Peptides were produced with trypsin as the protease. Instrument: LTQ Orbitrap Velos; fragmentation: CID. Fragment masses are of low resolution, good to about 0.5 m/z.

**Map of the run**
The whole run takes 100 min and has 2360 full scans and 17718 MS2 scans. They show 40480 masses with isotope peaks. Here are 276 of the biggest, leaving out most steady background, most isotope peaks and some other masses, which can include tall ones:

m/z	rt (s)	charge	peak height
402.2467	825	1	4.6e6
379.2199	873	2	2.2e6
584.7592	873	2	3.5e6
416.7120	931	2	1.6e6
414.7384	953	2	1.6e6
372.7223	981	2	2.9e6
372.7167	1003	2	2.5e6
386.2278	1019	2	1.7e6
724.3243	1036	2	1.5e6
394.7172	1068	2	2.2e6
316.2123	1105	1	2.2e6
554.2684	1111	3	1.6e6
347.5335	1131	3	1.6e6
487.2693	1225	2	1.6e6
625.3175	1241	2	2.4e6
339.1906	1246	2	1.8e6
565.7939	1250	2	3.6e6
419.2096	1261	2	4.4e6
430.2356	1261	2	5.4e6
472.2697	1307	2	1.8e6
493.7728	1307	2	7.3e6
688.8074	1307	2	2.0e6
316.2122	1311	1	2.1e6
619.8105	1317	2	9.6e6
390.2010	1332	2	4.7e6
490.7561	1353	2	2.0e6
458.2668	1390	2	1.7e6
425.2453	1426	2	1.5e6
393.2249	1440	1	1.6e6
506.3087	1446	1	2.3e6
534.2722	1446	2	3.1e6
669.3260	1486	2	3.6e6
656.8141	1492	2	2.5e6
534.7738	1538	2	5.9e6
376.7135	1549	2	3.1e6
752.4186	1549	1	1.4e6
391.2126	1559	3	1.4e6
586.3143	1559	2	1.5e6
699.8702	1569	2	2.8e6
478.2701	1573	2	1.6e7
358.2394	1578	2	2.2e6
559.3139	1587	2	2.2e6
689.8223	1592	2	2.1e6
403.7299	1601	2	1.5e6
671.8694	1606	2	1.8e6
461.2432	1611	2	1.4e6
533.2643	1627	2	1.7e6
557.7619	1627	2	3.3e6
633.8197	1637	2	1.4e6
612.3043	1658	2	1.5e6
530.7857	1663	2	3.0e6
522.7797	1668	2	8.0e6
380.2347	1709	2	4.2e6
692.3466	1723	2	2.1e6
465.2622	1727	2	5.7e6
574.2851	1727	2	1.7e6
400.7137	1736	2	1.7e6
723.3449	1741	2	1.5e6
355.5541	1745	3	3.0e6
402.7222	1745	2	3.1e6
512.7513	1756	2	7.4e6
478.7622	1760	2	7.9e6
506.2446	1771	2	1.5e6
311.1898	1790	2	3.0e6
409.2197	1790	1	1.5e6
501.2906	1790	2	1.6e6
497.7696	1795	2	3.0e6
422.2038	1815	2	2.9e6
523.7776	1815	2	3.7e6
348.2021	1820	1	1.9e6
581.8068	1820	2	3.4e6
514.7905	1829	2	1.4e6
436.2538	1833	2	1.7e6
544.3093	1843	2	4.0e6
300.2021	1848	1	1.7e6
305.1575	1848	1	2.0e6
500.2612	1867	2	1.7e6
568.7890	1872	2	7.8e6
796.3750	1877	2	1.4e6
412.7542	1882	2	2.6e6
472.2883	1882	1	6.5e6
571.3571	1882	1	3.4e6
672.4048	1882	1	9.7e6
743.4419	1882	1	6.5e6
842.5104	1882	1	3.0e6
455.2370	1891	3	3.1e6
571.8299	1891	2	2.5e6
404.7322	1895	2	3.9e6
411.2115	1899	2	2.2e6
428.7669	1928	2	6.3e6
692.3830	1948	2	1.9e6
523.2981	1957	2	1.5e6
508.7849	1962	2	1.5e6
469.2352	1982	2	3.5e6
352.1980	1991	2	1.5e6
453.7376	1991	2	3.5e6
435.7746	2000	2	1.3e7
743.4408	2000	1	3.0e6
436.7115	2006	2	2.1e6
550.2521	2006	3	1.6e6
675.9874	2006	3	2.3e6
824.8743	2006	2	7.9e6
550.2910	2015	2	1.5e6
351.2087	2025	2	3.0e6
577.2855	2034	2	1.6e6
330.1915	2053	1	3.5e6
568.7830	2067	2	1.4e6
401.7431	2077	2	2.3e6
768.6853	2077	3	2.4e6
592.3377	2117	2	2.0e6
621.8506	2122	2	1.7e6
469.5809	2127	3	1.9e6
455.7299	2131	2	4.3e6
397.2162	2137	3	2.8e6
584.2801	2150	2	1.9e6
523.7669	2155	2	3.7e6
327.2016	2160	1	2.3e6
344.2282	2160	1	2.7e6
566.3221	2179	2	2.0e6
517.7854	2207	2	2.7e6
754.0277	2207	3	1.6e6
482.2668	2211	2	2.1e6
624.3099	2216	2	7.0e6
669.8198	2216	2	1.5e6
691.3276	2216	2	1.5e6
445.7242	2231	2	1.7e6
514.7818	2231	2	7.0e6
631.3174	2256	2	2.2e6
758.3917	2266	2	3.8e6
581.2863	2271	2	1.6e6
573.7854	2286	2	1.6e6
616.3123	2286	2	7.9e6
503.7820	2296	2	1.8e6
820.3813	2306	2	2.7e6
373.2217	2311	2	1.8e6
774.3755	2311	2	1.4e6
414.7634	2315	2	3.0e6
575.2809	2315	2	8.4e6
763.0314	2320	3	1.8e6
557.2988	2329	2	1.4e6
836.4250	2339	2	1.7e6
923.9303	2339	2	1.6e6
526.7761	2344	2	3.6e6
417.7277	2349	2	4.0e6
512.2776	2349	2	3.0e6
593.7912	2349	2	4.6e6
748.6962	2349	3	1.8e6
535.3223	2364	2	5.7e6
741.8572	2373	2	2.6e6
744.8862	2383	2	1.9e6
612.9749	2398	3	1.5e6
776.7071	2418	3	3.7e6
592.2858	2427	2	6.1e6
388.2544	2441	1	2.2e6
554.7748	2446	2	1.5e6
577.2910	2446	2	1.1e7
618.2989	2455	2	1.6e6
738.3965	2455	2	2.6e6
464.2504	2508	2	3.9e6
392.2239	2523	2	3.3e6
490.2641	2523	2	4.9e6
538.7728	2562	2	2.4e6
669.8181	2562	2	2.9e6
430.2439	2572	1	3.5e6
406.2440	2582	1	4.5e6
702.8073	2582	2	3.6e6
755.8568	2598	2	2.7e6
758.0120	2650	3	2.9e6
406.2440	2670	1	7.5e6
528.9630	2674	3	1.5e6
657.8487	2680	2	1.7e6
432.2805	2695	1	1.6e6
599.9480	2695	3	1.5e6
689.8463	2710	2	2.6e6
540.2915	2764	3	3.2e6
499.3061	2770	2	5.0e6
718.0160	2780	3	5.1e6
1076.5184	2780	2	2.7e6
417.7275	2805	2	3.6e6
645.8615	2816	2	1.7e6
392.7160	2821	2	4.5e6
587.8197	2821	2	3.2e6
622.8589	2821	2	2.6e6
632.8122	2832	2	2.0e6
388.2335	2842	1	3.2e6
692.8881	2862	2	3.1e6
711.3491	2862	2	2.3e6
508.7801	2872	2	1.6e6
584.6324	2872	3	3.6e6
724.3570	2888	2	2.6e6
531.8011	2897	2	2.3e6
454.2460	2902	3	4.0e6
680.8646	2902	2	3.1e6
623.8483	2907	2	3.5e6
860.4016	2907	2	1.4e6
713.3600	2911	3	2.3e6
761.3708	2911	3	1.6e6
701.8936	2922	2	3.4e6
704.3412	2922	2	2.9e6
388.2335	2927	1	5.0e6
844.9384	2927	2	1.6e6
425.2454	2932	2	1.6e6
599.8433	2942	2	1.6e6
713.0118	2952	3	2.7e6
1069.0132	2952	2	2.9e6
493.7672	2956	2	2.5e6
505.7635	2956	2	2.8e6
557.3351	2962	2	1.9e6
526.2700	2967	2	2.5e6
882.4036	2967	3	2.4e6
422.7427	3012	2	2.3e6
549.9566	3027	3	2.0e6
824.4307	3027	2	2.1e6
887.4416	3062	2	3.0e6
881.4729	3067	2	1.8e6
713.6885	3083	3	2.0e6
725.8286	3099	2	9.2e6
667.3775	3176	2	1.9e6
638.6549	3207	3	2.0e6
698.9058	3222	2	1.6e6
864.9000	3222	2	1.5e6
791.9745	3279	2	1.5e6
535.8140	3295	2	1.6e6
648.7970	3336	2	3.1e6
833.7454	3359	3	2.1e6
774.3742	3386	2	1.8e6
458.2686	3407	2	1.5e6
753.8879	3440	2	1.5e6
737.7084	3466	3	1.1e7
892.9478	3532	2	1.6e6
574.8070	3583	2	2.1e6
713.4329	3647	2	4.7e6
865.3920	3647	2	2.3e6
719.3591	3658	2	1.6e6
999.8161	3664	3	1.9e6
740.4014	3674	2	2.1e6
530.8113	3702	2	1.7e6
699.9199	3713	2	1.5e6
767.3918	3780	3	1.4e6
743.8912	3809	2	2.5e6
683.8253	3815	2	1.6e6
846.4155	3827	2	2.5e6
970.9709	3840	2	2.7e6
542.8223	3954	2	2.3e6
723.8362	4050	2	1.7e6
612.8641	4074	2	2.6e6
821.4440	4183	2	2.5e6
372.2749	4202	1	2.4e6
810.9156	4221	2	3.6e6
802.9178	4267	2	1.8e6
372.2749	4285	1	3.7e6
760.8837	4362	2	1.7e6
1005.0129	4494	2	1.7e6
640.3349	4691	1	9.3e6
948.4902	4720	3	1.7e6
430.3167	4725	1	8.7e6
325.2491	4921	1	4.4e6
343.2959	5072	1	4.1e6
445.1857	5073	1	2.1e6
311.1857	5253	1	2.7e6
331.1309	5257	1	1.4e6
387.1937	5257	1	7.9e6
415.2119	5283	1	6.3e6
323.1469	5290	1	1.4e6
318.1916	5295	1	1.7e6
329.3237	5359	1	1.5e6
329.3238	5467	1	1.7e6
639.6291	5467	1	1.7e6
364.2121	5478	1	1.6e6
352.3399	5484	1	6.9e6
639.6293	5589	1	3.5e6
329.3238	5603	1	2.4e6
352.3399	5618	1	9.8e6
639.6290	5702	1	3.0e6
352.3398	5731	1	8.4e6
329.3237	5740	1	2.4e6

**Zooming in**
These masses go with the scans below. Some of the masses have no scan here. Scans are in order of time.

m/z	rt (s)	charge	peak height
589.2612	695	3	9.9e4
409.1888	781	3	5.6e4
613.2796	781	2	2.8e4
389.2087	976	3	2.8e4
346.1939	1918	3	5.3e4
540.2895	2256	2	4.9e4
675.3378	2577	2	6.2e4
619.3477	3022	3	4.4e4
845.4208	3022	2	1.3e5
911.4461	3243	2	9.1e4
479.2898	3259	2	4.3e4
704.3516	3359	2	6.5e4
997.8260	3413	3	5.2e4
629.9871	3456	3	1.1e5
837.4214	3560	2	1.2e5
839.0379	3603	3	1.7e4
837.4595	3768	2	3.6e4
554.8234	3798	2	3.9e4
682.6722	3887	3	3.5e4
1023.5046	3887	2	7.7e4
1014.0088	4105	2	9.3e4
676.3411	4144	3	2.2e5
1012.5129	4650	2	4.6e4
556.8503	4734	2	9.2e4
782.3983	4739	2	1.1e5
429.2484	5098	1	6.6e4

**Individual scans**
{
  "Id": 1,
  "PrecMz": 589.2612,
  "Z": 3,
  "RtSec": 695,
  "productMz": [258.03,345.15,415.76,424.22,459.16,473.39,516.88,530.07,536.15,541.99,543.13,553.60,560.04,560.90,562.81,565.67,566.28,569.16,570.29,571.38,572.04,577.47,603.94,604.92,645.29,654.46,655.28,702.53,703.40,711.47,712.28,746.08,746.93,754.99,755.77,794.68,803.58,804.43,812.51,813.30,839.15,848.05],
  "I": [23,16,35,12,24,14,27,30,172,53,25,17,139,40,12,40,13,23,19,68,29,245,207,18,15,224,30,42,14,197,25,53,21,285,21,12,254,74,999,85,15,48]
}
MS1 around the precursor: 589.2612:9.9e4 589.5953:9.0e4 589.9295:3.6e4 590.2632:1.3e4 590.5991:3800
Peak assignments: b3 (258.03), y7 2+ (415.76), b5 (459.16), y15-H2O 3+ (536.15), y11 2+ (603.94), y12 2+ (654.46), y13 2+ (711.47), y14 2+ (754.99), y15-H2O 2+ (803.58), y15 2+ (812.51), y16 2+ (848.05)
Leading candidate: AADSNTSSSDNNSSRPR - 0.99

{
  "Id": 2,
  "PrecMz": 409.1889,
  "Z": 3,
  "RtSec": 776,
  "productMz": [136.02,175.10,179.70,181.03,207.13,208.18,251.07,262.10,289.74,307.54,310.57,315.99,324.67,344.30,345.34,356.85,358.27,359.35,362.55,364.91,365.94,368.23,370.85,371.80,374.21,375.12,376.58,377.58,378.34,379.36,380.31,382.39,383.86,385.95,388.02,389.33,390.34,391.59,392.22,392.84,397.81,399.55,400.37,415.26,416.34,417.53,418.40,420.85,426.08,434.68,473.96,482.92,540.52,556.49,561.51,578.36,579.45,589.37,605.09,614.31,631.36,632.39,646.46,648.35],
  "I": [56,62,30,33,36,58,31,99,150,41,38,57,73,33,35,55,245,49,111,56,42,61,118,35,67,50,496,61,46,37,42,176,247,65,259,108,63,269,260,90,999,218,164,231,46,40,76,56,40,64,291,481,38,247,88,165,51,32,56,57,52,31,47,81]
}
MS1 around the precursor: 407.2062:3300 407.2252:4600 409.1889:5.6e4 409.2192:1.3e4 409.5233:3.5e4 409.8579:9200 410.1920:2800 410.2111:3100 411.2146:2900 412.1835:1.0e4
Peak assignments: b2 (262.10), y5 2+ (289.74), b5 2+ (324.67), y3 (358.27), y3 M+1 (359.35), y4 (415.26), y4 M+1 (416.34), b7 2+ (434.68), y8 2+ (482.92), y9 2+ (556.49), y5 (578.36), y5 M+1 (579.45), b5 (648.35)
Leading candidate: NM[+15.9949]EKEYGPNK - 0.99

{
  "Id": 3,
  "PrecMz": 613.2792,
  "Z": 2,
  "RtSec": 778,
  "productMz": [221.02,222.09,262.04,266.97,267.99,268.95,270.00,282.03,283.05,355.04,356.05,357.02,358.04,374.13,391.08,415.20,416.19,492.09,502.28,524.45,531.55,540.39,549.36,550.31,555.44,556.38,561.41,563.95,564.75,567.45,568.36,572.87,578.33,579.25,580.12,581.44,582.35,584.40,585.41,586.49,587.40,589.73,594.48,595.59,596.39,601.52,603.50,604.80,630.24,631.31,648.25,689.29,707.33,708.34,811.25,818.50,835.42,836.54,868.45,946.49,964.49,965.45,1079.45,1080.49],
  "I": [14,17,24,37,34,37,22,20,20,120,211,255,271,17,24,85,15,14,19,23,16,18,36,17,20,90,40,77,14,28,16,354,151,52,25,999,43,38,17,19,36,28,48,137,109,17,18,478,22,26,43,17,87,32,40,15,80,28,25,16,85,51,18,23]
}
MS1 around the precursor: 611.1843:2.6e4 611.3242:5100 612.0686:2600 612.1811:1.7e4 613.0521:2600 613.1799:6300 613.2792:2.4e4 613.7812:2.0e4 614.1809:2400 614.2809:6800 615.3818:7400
Same neutral mass as scan 2, at another charge and at about the same time. Shared peaks include that scan's b2, b5, y3, y4, y5 and y9 2+.
Peak assignments: b2 (262.04), y3 (358.04), b3-NH3 (374.13), b3 (391.08), y4 (415.20), y4 M+1 (416.19), y9 2+ (556.38), y5 (578.33), y5 M+1 (579.25), b5-H2O (630.24), b5-NH3 (631.31), b5 (648.25), y6 (707.33), y6 M+1 (708.34), b6 (811.25), y7 (835.42), y7 M+1 (836.54), b7 (868.45), y8 (964.49), b8 (965.45), b9 (1079.45)
Leading candidate: NM[+15.9949]EKEYGPNK - 0.99

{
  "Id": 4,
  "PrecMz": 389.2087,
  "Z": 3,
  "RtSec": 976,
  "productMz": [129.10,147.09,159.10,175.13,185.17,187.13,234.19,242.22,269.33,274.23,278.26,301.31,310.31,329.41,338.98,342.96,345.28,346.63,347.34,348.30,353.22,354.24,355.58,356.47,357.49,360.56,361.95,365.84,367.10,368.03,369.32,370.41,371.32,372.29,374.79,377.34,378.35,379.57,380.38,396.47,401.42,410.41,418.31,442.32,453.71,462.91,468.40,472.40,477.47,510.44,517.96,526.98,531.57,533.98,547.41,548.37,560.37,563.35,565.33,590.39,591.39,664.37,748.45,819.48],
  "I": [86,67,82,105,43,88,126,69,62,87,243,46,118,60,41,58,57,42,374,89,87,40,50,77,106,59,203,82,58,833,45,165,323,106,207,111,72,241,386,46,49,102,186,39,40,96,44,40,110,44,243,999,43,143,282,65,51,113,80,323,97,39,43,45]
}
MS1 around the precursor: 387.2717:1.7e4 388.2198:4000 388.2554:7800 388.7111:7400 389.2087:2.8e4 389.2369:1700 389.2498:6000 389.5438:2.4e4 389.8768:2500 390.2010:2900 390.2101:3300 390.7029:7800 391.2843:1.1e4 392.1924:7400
Peak assignments: y1-H2O (129.10), y2 (234.19), b2 (242.22), y5 2+ (274.23), b5 2+ (310.31), y3 (347.34), b3-H2O (353.22), b6-H2O 2+ (365.84), b3 (371.32), b3 M+1 (372.29), b6 2+ (374.79), b7 2+ (410.41), y4 (418.31), y8 2+ (462.91), b4 (472.40), b9 2+ (510.44), y9-H2O 2+ (517.96), y9 2+ (526.98), y5 (547.41), y5 M+1 (548.37), b6 (748.45), b7 (819.48)
Leading candidate: LKETM[+15.9949]EAISK - 0.99

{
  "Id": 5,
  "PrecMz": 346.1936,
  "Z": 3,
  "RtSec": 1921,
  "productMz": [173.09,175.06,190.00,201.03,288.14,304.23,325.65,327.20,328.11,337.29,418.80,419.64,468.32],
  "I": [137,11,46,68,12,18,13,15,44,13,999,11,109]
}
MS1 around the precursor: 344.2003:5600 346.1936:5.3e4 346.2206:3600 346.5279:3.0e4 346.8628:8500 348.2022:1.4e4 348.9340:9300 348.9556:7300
Peak assignments: y7 2+ (418.80)
Leading candidate: KAFIDDSLK - 0.90

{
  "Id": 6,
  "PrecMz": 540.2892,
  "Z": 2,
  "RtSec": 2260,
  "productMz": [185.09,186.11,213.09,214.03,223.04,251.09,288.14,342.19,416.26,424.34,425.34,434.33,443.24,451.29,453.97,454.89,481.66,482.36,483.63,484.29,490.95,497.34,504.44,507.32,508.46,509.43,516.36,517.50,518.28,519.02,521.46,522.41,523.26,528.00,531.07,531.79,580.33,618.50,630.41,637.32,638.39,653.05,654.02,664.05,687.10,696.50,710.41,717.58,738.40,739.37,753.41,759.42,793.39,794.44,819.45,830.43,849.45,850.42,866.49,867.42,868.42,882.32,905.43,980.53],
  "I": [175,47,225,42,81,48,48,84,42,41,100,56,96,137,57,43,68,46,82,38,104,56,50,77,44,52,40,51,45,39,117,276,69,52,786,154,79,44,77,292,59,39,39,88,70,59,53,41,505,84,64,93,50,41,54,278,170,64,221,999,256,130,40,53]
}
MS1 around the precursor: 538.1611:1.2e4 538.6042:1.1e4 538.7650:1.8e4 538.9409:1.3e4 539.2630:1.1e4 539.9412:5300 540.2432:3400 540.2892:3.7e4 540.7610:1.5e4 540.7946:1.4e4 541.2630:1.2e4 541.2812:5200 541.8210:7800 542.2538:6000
Peak assignments: a2 (185.09), b2 (213.09), y2 (288.14), b3 (342.19), y7-H2O 2+ or b4-H2O (425.34), b4 (443.24), y3 (451.29), b5-H2O (482.36), y8 2+ (490.95), prec-H2O 2+ (531.07), y4 (580.33), y5 (637.32), y5 M+1 (638.39), y6 (738.40), y6 M+1 (739.37), y7-H2O (849.45), y7 (867.42), y7 M+1 (868.42), b8 (905.43), y8 (980.53)
Leading candidate: VLETGEYIR - 0.99

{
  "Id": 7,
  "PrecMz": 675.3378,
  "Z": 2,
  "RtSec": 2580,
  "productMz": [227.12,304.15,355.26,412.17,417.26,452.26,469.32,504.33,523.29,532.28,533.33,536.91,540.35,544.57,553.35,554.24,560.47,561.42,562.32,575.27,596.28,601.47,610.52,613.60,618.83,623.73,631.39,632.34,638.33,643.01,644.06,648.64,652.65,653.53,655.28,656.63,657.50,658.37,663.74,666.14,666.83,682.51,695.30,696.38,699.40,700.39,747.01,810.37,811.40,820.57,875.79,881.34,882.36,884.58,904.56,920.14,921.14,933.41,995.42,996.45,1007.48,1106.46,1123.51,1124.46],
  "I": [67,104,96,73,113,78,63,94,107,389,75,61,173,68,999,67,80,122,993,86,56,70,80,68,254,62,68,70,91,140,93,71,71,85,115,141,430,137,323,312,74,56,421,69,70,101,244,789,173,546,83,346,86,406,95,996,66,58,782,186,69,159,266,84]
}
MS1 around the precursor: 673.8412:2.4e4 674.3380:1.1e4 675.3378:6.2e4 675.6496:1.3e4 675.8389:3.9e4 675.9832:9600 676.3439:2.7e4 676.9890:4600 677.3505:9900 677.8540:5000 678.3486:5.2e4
Peak assignments: b2 (227.12), y2 (304.15), b3 (355.26), y3 (417.26), b4-NH3 (452.26), b4 (469.32), b5-NH3 (523.29), y4 (532.28), y4 M+1 (533.33), b5 (540.35), y9 2+ (562.32), y10 2+ (618.83), b6-NH3 (638.33), b6 (655.28), prec-H2O 2+ (666.14), y5 (695.30), y5 M+1 (696.38), y6 (810.37), y6 M+1 (811.40), y7 (881.34), y7 M+1 (882.36), b8 (933.41), y8 (995.42), y8 M+1 (996.45), y9-NH3 (1106.46), y9 (1123.51), y9 M+1 (1124.46)
Leading candidate: LLQNADYDLER - 0.50; or LLQNADYDIER - 0.50

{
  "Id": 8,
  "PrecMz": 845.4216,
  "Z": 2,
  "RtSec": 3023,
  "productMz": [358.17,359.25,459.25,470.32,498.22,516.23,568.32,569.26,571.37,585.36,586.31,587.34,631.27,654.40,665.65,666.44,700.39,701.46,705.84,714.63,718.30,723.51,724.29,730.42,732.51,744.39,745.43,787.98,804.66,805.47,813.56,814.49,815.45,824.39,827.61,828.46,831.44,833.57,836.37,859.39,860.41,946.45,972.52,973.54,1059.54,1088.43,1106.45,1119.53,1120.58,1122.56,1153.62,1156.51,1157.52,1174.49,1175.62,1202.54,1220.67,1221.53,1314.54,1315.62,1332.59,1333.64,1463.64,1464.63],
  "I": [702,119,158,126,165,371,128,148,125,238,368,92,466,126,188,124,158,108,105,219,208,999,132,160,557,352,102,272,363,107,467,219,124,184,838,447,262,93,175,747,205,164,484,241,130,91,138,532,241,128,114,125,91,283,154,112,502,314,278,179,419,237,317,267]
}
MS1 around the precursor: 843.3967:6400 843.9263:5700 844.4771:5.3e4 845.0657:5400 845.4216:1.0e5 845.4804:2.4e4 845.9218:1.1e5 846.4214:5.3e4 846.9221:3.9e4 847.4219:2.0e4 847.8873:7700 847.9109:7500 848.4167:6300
Peak assignments: y3 (358.17), y3 M+1 (359.25), y4 (459.25), b4 (470.32), y5-H2O (498.22), y5 (516.23), b5 (571.37), y6 (631.27), b6-H2O (700.39), b6 (718.30), y13 2+ (732.51), y7 (744.39), y7 M+1 (745.43), b7 (831.44), prec-H2O 2+ (836.37), y8 (859.39), y8 M+1 (860.41), b8 (946.45), y9 (972.52), y9 M+1 (973.54), b9 (1059.54), y10 (1119.53), y10 M+1 (1120.58), b10-H2O (1156.51), b10 (1174.49), b10 M+1 (1175.62), y11-H2O (1202.54), y11 (1220.67), y11 M+1 (1221.53), b12-H2O (1314.54), b12 (1332.59), b12 M+1 (1333.64), y13 (1463.64), y13 M+1 (1464.63)
Leading candidate: LIDQTM[+15.9949]IDLDGTPNK - 0.99

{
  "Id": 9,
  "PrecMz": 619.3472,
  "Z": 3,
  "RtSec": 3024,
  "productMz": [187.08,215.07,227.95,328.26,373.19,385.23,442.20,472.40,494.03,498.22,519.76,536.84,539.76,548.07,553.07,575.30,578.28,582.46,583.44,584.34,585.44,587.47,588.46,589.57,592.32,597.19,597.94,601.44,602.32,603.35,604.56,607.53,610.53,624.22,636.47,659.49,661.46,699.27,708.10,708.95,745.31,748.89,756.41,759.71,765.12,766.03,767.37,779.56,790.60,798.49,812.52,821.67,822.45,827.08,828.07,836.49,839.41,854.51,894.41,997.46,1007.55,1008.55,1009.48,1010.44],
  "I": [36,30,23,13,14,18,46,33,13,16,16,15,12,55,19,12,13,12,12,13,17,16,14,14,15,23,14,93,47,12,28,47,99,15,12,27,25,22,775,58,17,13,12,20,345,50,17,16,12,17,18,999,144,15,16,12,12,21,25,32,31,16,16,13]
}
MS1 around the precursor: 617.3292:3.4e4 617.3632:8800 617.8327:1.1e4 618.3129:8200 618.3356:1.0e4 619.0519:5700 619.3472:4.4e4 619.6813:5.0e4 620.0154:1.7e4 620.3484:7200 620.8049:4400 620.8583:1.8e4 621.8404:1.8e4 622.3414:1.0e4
Peak assignments: b2 (215.07), b4 (442.20), y13 3+ (472.40), y15 3+ (548.07), b6 (610.53), y12 2+ (659.49), y6 (699.27), y13 2+ (708.10), y14 2+ (765.12), y15 2+ (821.67)
Leading candidate: TILNPAPAHEINPDLLK - 0.99

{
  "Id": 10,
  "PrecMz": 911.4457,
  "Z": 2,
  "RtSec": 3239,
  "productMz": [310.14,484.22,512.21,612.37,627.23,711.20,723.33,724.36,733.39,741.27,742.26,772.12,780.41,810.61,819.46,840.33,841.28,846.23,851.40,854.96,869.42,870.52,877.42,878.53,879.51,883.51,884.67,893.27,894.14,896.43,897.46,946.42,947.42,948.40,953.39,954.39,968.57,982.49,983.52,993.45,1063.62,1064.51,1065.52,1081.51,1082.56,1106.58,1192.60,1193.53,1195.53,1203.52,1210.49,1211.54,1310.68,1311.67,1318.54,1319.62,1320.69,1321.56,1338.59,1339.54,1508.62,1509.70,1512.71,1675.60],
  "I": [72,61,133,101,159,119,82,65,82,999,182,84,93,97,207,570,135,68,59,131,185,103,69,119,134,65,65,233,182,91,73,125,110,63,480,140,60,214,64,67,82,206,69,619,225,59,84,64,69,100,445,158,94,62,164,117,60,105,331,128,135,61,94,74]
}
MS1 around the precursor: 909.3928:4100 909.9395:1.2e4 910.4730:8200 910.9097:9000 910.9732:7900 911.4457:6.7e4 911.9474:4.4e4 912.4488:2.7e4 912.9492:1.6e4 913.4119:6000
Peak assignments: y2 (310.14), b5 (484.22), y4 (512.21), b6 (612.37), y5 (627.23), b7-H2O (723.33), y6 (741.27), y6 M+1 (742.26), y14 2+ (819.46), y7 (840.33), y7 M+1 (841.28), b8-H2O (851.40), y15 2+ (854.96), b8 (869.42), b8 M+1 (870.52), y8 (953.39), y8 M+1 (954.39), b9 (982.49), b9 M+1 (983.52), b10-H2O (1063.62), b10-NH3 or y9-NH3 (1064.51), y9 (1081.51), y9 M+1 (1082.56), y10-H2O (1192.60), b11 (1195.53), y10 (1210.49), y10 M+1 (1211.54), b12 (1310.68), b12 M+1 (1311.67), y11-NH3 (1321.56), y11 (1338.59), y11 M+1 (1339.54), y13 (1508.62), y13 M+1 (1509.70), b14 (1512.71)
Leading candidate: IAEGLQEQLVNDSDYK - 0.99

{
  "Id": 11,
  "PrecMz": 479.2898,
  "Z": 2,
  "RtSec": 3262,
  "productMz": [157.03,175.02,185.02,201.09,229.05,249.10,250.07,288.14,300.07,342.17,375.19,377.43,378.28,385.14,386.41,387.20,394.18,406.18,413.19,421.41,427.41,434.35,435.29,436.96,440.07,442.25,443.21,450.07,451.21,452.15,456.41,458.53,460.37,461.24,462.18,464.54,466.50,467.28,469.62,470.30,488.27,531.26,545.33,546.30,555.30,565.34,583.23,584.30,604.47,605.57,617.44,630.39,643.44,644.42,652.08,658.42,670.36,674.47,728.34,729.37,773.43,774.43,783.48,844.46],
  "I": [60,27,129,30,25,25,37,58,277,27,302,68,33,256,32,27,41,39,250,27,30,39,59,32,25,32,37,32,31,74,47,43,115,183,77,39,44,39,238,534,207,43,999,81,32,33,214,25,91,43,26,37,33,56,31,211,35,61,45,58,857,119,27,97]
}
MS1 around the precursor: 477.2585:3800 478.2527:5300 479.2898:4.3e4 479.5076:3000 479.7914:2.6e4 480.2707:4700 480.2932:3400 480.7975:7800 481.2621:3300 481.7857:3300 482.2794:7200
Peak assignments: y1 (175.02), b2 (185.02), y2 (288.14), b3 (300.07), y3 (375.19), b4 (413.19), a5 (442.25), b5-H2O (452.15), y4 (488.27), y5 (545.33), y5 M+1 (546.30), a6 (555.30), b6-H2O (565.34), b6 (583.23), b6 M+1 (584.30), y6 (658.42), b7 (670.36), y7 (773.43), y7 M+1 (774.43), b8 (783.48), y8 (844.46)
Leading candidate: LADLGLSLR - 0.99

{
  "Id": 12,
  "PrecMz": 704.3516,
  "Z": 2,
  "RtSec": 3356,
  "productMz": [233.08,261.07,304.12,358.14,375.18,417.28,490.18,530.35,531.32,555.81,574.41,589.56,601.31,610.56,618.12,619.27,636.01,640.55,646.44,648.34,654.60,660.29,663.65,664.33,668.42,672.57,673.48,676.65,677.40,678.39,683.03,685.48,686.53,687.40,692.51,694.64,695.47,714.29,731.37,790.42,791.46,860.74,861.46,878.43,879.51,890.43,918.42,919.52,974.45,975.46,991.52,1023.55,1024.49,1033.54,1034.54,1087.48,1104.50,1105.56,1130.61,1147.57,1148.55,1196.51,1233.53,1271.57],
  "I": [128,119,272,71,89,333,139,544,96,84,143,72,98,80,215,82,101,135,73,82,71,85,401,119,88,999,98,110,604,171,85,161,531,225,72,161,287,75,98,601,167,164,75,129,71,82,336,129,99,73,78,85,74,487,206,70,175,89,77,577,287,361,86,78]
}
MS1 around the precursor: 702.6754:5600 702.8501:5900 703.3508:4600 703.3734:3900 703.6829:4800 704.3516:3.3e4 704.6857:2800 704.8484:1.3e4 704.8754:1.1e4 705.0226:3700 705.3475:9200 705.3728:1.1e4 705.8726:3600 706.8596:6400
Peak assignments: a2 (233.08), b2 (261.07), y2 (304.12), b3-NH3 (358.14), b3 (375.18), y3 (417.28), b4 (490.18), y4 (530.35), y4 M+1 (531.32), y9 2+ (574.41), b5-NH3 (601.31), b5 (618.12), b5 M+1 (619.27), y5-NH3 (660.29), y5 (677.40), y5 M+1 (678.39), prec-H2O 2+ (695.47), b6-NH3 (714.29), b6 (731.37), y6 (790.42), y6 M+1 (791.46), b7-NH3 (861.46), b7 (878.43), b7 M+1 (879.51), y7 (918.42), y7 M+1 (919.52), b8-NH3 (974.45), b8-NH3 M+1 (975.46), b8 (991.52), y8 (1033.54), y8 M+1 (1034.54), b9-NH3 (1087.48), b9 (1104.50), b9 M+1 (1105.56), y9-NH3 (1130.61), y9 (1147.57), y9 M+1 (1148.55), b10 (1233.53)
Leading candidate: M[+15.9949]LNDQLM[+15.9949]LLER - 0.99

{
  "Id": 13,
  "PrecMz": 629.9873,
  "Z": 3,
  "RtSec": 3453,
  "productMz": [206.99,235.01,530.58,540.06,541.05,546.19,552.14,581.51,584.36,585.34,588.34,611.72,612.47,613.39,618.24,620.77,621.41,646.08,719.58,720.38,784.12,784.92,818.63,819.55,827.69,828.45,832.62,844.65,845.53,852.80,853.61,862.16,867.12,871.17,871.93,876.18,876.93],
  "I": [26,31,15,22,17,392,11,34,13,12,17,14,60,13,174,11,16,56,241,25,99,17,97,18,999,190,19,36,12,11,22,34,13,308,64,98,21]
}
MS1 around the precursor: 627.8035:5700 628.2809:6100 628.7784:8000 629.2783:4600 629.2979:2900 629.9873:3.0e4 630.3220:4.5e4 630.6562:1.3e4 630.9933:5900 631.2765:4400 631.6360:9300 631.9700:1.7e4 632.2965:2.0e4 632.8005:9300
Peak assignments: a2 (206.99), b2 (235.01), y13-H2O 3+ (546.19), y9 2+ (581.51), y10 2+ (646.08), y11 2+ (719.58), y12 2+ (784.12), y13-H2O 2+ (818.63), y13 2+ (827.69), y14 2+ (871.17)
Leading candidate: FSSEFELQQLEQFKK - 0.90

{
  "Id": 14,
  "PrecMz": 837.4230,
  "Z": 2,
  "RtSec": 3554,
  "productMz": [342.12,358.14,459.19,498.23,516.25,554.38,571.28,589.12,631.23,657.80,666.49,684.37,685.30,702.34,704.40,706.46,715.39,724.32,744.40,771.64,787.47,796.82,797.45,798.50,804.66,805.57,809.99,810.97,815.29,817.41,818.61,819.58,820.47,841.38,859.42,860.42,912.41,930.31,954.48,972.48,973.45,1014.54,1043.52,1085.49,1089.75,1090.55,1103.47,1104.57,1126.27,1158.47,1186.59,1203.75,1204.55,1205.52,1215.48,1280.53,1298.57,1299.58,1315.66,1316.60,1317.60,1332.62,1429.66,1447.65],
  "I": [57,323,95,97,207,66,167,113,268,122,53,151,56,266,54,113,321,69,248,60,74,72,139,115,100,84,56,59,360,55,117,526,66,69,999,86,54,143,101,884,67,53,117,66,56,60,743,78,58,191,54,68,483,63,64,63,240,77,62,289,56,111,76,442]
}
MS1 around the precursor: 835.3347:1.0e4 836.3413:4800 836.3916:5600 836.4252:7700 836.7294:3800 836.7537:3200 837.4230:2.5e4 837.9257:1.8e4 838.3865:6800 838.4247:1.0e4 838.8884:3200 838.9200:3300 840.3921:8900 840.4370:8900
Compared with scan 8, this peptide measures about 16.00 Da lighter. The peaks in common include that scan's b5, y3, y4, y5, y6, y7, y8 and y9. Moved by the same mass: scan 8's b6 to 702.34, b7 to 815.29, b8 to 930.31, b9 to 1043.52, b10 to 1158.47.
Peak assignments: b3 (342.12), y3 (358.14), y4 (459.19), y5-H2O (498.23), y5 (516.25), b5-NH3 (554.38), b5 (571.28), y6 (631.23), y12-H2O 2+ (657.80), b6-H2O (684.37), b6 (702.34), y13-H2O 2+ (715.39), y13 2+ (724.32), y7 (744.40), a7 (787.47), b7-H2O (797.45), b7 (815.29), y8-H2O (841.38), y8 (859.42), y8 M+1 (860.42), b8-H2O (912.41), b8 (930.31), y9-H2O (954.48), y9 (972.48), y9 M+1 (973.45), b9 (1043.52), y10-H2O (1085.49), y10 (1103.47), y10 M+1 (1104.57), b10 (1158.47), y11-H2O (1186.59), y11 (1204.55), y11 M+1 (1205.52), b11 (1215.48), b12-H2O (1298.57), y12-NH3 (1315.66), b12 (1316.60), b12 M+1 (1317.60), y12 (1332.62), y13-H2O (1429.66), y13 (1447.65)
Leading candidate: LIDQTMIDLDGTPNK - 0.99

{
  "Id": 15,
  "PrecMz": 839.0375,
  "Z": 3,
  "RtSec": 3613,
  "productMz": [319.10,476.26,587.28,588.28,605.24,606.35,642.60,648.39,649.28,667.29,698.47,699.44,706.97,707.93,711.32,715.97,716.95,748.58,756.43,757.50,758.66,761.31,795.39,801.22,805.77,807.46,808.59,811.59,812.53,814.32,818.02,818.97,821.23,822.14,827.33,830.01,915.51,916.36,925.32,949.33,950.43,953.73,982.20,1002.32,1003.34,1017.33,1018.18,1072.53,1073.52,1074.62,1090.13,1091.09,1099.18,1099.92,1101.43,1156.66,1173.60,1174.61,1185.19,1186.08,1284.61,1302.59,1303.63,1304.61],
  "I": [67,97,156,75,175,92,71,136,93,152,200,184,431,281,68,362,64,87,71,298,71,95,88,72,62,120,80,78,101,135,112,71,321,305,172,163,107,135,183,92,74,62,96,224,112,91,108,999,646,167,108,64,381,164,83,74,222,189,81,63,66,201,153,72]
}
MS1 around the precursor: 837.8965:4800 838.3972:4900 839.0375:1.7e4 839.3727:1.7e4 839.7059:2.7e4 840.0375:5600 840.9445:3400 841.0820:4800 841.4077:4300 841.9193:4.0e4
Peak assignments: y3 (319.10), y7 (667.29), b13-H2O 2+ (748.58), b13 2+ (757.50), a7 (761.31), y15 2+ (795.39), y8 (814.32), y9 (915.51), b16 2+ (925.32), b17 2+ (953.73), b18 2+ (982.20), y10 (1002.32), y10 M+1 (1003.34), b19 2+ (1017.33), b20-H2O 2+ (1090.13), b20 2+ (1099.18), y11 (1101.43), b21 2+ (1156.66), b22 2+ (1185.19), b11-NH3 (1284.61)
Leading candidate: DNTDDNNHVLYIVSTM[+15.9949]GGAYN[+0.9840]GK - 0.95

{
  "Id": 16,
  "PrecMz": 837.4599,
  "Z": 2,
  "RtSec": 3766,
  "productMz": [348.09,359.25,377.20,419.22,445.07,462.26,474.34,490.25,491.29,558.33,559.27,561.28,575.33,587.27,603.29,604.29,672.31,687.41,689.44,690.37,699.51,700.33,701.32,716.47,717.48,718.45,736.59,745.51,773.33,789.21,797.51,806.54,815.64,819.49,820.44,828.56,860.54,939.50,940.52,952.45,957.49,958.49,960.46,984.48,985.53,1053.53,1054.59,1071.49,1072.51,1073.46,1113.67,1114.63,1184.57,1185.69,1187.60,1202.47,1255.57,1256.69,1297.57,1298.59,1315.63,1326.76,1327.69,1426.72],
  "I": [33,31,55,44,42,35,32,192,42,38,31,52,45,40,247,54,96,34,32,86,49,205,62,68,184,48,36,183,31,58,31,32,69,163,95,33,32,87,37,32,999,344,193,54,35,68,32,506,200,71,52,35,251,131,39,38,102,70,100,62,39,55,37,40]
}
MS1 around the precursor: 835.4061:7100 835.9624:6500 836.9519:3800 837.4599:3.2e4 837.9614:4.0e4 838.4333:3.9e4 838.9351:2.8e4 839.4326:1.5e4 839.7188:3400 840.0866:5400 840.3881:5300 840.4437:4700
Peak assignments: none made
Leading candidate: unidentified

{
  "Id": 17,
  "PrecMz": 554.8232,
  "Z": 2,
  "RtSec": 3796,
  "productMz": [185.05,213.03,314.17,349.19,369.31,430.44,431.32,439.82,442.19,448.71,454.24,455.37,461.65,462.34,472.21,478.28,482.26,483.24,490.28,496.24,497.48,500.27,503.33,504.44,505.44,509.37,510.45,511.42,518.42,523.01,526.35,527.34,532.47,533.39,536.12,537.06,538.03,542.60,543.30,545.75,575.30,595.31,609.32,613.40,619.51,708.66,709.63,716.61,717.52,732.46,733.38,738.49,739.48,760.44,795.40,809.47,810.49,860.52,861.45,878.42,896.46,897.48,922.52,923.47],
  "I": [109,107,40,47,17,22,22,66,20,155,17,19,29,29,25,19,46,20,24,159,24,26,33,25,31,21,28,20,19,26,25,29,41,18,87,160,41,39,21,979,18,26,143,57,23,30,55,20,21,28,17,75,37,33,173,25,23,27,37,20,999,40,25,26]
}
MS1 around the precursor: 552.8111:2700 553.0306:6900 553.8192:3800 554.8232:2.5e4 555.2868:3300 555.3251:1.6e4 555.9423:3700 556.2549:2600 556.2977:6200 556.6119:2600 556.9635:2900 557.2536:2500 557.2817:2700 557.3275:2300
Peak assignments: a2 (185.05), b2 (213.03), b3 (314.17), y3 (349.19), y7 2+ (448.71), y4-H2O (478.28), b4-H2O (482.26), y4 (496.24), b4 (500.27), prec-H2O 2+ (545.75), b5-H2O (595.31), y5 (609.32), b5 (613.40), b6 (760.44), y6 (795.40), b7 (861.45), y7-H2O (878.42), y7 (896.46), y7 M+1 (897.48)
Leading candidate: VITWIFTTK - 0.99

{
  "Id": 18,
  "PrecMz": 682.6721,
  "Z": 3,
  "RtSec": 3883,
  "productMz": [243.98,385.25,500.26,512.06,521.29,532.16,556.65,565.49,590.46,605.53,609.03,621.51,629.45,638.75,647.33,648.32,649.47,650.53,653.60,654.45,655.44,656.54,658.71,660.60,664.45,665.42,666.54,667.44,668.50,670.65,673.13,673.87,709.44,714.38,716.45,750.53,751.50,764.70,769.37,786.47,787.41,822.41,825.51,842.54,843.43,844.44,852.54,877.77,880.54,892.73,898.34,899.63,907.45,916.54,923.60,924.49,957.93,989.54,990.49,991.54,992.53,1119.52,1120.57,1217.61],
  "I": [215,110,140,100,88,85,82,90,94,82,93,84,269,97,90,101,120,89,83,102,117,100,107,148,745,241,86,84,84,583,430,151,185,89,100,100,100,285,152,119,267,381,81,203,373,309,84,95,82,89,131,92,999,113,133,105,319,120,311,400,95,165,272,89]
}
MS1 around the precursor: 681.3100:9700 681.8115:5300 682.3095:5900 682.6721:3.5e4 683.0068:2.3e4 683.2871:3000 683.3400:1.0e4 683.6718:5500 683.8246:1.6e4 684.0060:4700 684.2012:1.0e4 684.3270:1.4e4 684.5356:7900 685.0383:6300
Peak assignments: b4 or y3-H2O (385.25), b5 (500.26), y4 or y9 2+ (532.16), b12-H2O 2+ (621.51), y5 (629.45), b13 2+ (658.71), b14 2+ (709.44), y7-H2O (769.37), y7 (787.41), b16 2+ (822.41), b8 (825.51), y8-H2O (898.34), y17-H2O 2+ (907.45), y8 or y17 2+ (916.54)
Leading candidate: ITGLDPVEASFEGTPEEVR - 0.90

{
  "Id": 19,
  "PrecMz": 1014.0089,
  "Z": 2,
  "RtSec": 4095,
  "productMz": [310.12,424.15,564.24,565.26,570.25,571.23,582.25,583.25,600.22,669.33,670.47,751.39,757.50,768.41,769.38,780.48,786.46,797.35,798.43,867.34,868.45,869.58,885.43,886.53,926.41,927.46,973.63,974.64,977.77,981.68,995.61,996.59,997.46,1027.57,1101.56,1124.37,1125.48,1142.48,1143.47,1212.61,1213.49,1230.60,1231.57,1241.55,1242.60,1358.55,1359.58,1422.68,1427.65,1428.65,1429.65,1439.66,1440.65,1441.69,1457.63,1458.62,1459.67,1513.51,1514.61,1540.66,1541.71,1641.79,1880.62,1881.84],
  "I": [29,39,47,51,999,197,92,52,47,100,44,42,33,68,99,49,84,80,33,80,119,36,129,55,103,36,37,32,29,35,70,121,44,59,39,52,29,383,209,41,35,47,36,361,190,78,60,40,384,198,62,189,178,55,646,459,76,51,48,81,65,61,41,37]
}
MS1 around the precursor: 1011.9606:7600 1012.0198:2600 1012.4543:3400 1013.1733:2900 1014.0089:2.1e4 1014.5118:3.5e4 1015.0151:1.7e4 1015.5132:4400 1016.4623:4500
Peak assignments: y2 (310.12), y4 (570.25), y4 M+1 (571.23), b6-H2O (582.25), b6 (600.22), y5 (669.33), y5 M+1 (670.47), b7-H2O (768.41), b7-NH3 (769.38), y6-NH3 (780.48), b7 (786.46), y6 (797.35), y6 M+1 (798.43), b8-H2O (867.34), b8-NH3 (868.45), b8-NH3 M+1 (869.58), b8 (885.43), b8 M+1 (886.53), y7 (926.41), y7 M+1 (927.46), y8 (1027.57), b10 (1101.56), y9 (1142.48), y9 M+1 (1143.47), b11-H2O (1212.61), b11 (1230.60), b11 M+1 (1231.57), y10 (1241.55), y10 M+1 (1242.60), b12 (1358.55), b12 M+1 (1359.58), y11 (1427.65), y11 M+1 (1428.65), b13-H2O (1439.66), b13 (1457.63), b13 M+1 (1458.62), y12 (1540.66), y12 M+1 (1541.71), y13 (1641.79)
Leading candidate: SANLTLWVDTEQVPYYK - 0.99

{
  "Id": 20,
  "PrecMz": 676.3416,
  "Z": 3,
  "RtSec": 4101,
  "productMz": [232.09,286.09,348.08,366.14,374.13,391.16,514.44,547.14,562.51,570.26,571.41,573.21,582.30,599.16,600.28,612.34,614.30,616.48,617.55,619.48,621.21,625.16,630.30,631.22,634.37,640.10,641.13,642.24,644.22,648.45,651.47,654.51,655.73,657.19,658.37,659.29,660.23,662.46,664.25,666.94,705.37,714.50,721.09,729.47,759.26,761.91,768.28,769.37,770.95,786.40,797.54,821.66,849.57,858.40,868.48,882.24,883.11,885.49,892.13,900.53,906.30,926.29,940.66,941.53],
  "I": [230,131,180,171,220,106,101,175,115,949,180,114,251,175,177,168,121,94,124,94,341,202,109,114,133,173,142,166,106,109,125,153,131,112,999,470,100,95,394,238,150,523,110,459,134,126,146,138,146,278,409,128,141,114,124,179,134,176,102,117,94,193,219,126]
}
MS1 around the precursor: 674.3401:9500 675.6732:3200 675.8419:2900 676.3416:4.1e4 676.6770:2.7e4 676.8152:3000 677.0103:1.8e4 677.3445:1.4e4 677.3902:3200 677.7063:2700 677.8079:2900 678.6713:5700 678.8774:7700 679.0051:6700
Same neutral mass as scan 19, at another charge and at about the same time. Shared peaks include that scan's b6, b7, b8, y4 and y6.
Peak assignments: y8 2+ (514.44), y4 (570.26), y4 M+1 (571.41), b6-H2O (582.30), b6 (600.28), y10 2+ (621.21), y11 2+ (714.50), b13 2+ (729.47), y12 2+ (770.95), b7 (786.40), y6 (797.54), y13 2+ (821.66), b8 (885.49)
Leading candidate: SANLTLWVDTEQVPYYK - 0.99

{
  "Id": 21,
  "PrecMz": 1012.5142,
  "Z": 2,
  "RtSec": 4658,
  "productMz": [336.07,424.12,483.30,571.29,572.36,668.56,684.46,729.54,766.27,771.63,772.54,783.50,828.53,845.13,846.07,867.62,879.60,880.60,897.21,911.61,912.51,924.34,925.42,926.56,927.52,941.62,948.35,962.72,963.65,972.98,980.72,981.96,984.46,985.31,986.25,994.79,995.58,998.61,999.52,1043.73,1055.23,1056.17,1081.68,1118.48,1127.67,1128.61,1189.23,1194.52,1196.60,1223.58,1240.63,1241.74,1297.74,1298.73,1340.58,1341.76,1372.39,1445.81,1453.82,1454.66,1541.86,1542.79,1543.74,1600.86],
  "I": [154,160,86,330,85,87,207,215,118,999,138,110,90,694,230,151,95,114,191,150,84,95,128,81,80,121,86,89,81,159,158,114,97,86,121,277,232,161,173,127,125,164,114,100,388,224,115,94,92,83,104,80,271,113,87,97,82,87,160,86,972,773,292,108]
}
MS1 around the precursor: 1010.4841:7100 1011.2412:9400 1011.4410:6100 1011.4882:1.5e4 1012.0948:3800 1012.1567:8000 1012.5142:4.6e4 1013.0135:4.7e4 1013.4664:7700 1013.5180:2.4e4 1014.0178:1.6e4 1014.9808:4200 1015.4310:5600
Peak assignments: b3 (336.07), b4 (483.30), y4 (571.29), y4 M+1 (572.36), y5 (684.46), y13 2+ (771.63), y6 (783.50), y14 2+ (845.13), b8-H2O (879.60), y15 2+ (880.60), y7 (911.61), y7 M+1 (912.51), y8 (998.61), y9 (1127.67), y9 M+1 (1128.61), b11-H2O (1223.58), y10 (1240.63), y11 (1297.74), y11 M+1 (1298.73), b12 (1340.58), b13 (1453.82), b13 M+1 (1454.66), y13 (1541.86), y13 M+1 (1542.79), b14 (1600.86)
Leading candidate: TYAFPFGIESQVLFYNK - 0.99

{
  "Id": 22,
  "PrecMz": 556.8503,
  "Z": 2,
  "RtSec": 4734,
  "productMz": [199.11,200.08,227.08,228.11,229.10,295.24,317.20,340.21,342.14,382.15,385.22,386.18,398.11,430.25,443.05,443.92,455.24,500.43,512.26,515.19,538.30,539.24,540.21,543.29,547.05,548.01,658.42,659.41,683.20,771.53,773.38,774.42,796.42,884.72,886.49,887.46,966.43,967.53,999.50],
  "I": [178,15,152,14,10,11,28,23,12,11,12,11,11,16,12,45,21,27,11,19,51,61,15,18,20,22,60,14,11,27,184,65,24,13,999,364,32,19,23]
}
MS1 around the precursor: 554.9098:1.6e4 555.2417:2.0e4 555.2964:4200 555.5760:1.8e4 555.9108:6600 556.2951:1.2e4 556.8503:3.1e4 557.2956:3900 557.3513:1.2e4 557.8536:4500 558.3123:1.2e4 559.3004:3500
Peak assignments: a2 (199.11), b2 (227.08), y3 (317.20), b3 (340.21), y4 (430.25), y8 2+ (443.92), b4 (455.24), y9 2+ (500.43), prec-H2O 2+ (548.01), y6 (658.42), y6 M+1 (659.41), y7 (773.38), y7 M+1 (774.42), b7 (796.42), y8 (886.49), y8 M+1 (887.46), b9 (966.43), b9 M+1 (967.53), y9 (999.50)
Leading candidate: LILDDILGIK - 0.99

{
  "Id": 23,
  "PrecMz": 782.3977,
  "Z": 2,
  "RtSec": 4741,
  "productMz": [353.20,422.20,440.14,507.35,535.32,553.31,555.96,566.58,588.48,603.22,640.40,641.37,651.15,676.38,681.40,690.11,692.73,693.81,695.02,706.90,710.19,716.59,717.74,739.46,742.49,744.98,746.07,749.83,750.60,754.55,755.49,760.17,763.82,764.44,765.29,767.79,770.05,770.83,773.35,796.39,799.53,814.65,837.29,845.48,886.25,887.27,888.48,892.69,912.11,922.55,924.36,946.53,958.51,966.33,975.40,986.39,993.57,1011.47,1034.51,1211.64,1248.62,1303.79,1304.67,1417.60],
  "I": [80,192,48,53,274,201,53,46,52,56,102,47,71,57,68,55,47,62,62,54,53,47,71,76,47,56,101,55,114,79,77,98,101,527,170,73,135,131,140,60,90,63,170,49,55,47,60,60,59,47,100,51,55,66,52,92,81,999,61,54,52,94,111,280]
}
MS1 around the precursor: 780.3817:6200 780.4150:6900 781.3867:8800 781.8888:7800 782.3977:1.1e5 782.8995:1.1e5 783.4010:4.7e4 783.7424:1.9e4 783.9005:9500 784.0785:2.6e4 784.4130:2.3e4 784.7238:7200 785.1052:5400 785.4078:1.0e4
Peak assignments: b3 (353.20), b4-H2O (422.20), b4 (440.14), b5-H2O (535.32), b5 (553.31), y5 (603.22), b6 (640.40), b6 M+1 (641.37), b7-NH3 (710.19), y6 (750.60), prec-H2O 2+ (773.35), b8-H2O (796.39), y7 (837.29), y8 (924.36), y9-H2O (993.57), y9 (1011.47), y11 (1211.64), b12 (1304.67), b13 (1417.60)
Leading candidate: [-17.0265]-QLQSISSSFDDLIK - 0.50; or [-17.0265]-QLQSLSSSFDDLIK - 0.50

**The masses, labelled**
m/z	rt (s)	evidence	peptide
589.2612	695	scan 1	AADSNTSSSDNNSSRPR
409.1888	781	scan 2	NM[+15.9949]EKEYGPNK
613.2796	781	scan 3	NM[+15.9949]EKEYGPNK
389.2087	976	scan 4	LKETM[+15.9949]EAISK
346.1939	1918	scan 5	KAFIDDSLK
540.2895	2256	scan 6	VLETGEYIR
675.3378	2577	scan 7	LLQNADYDLER (I or L uncertain)
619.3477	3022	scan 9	TILNPAPAHEINPDLLK
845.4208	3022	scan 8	LIDQTM[+15.9949]IDLDGTPNK
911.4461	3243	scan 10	IAEGLQEQLVNDSDYK
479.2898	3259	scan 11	LADLGLSLR
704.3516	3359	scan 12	M[+15.9949]LNDQLM[+15.9949]LLER
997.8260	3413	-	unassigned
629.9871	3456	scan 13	FSSEFELQQLEQFKK
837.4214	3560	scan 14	LIDQTMIDLDGTPNK
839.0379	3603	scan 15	DNTDDNNHVLYIVSTM[+15.9949]GGAYN[+0.9840]GK
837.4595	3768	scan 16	unassigned
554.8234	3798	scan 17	VITWIFTTK
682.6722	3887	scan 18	ITGLDPVEASFEGTPEEVR
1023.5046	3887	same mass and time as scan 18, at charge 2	ITGLDPVEASFEGTPEEVR
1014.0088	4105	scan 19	SANLTLWVDTEQVPYYK
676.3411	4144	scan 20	SANLTLWVDTEQVPYYK
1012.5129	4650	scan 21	TYAFPFGIESQVLFYNK
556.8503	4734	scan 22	LILDDILGIK
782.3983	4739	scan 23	[-17.0265]-QLQSISSSFDDLIK (I or L uncertain)
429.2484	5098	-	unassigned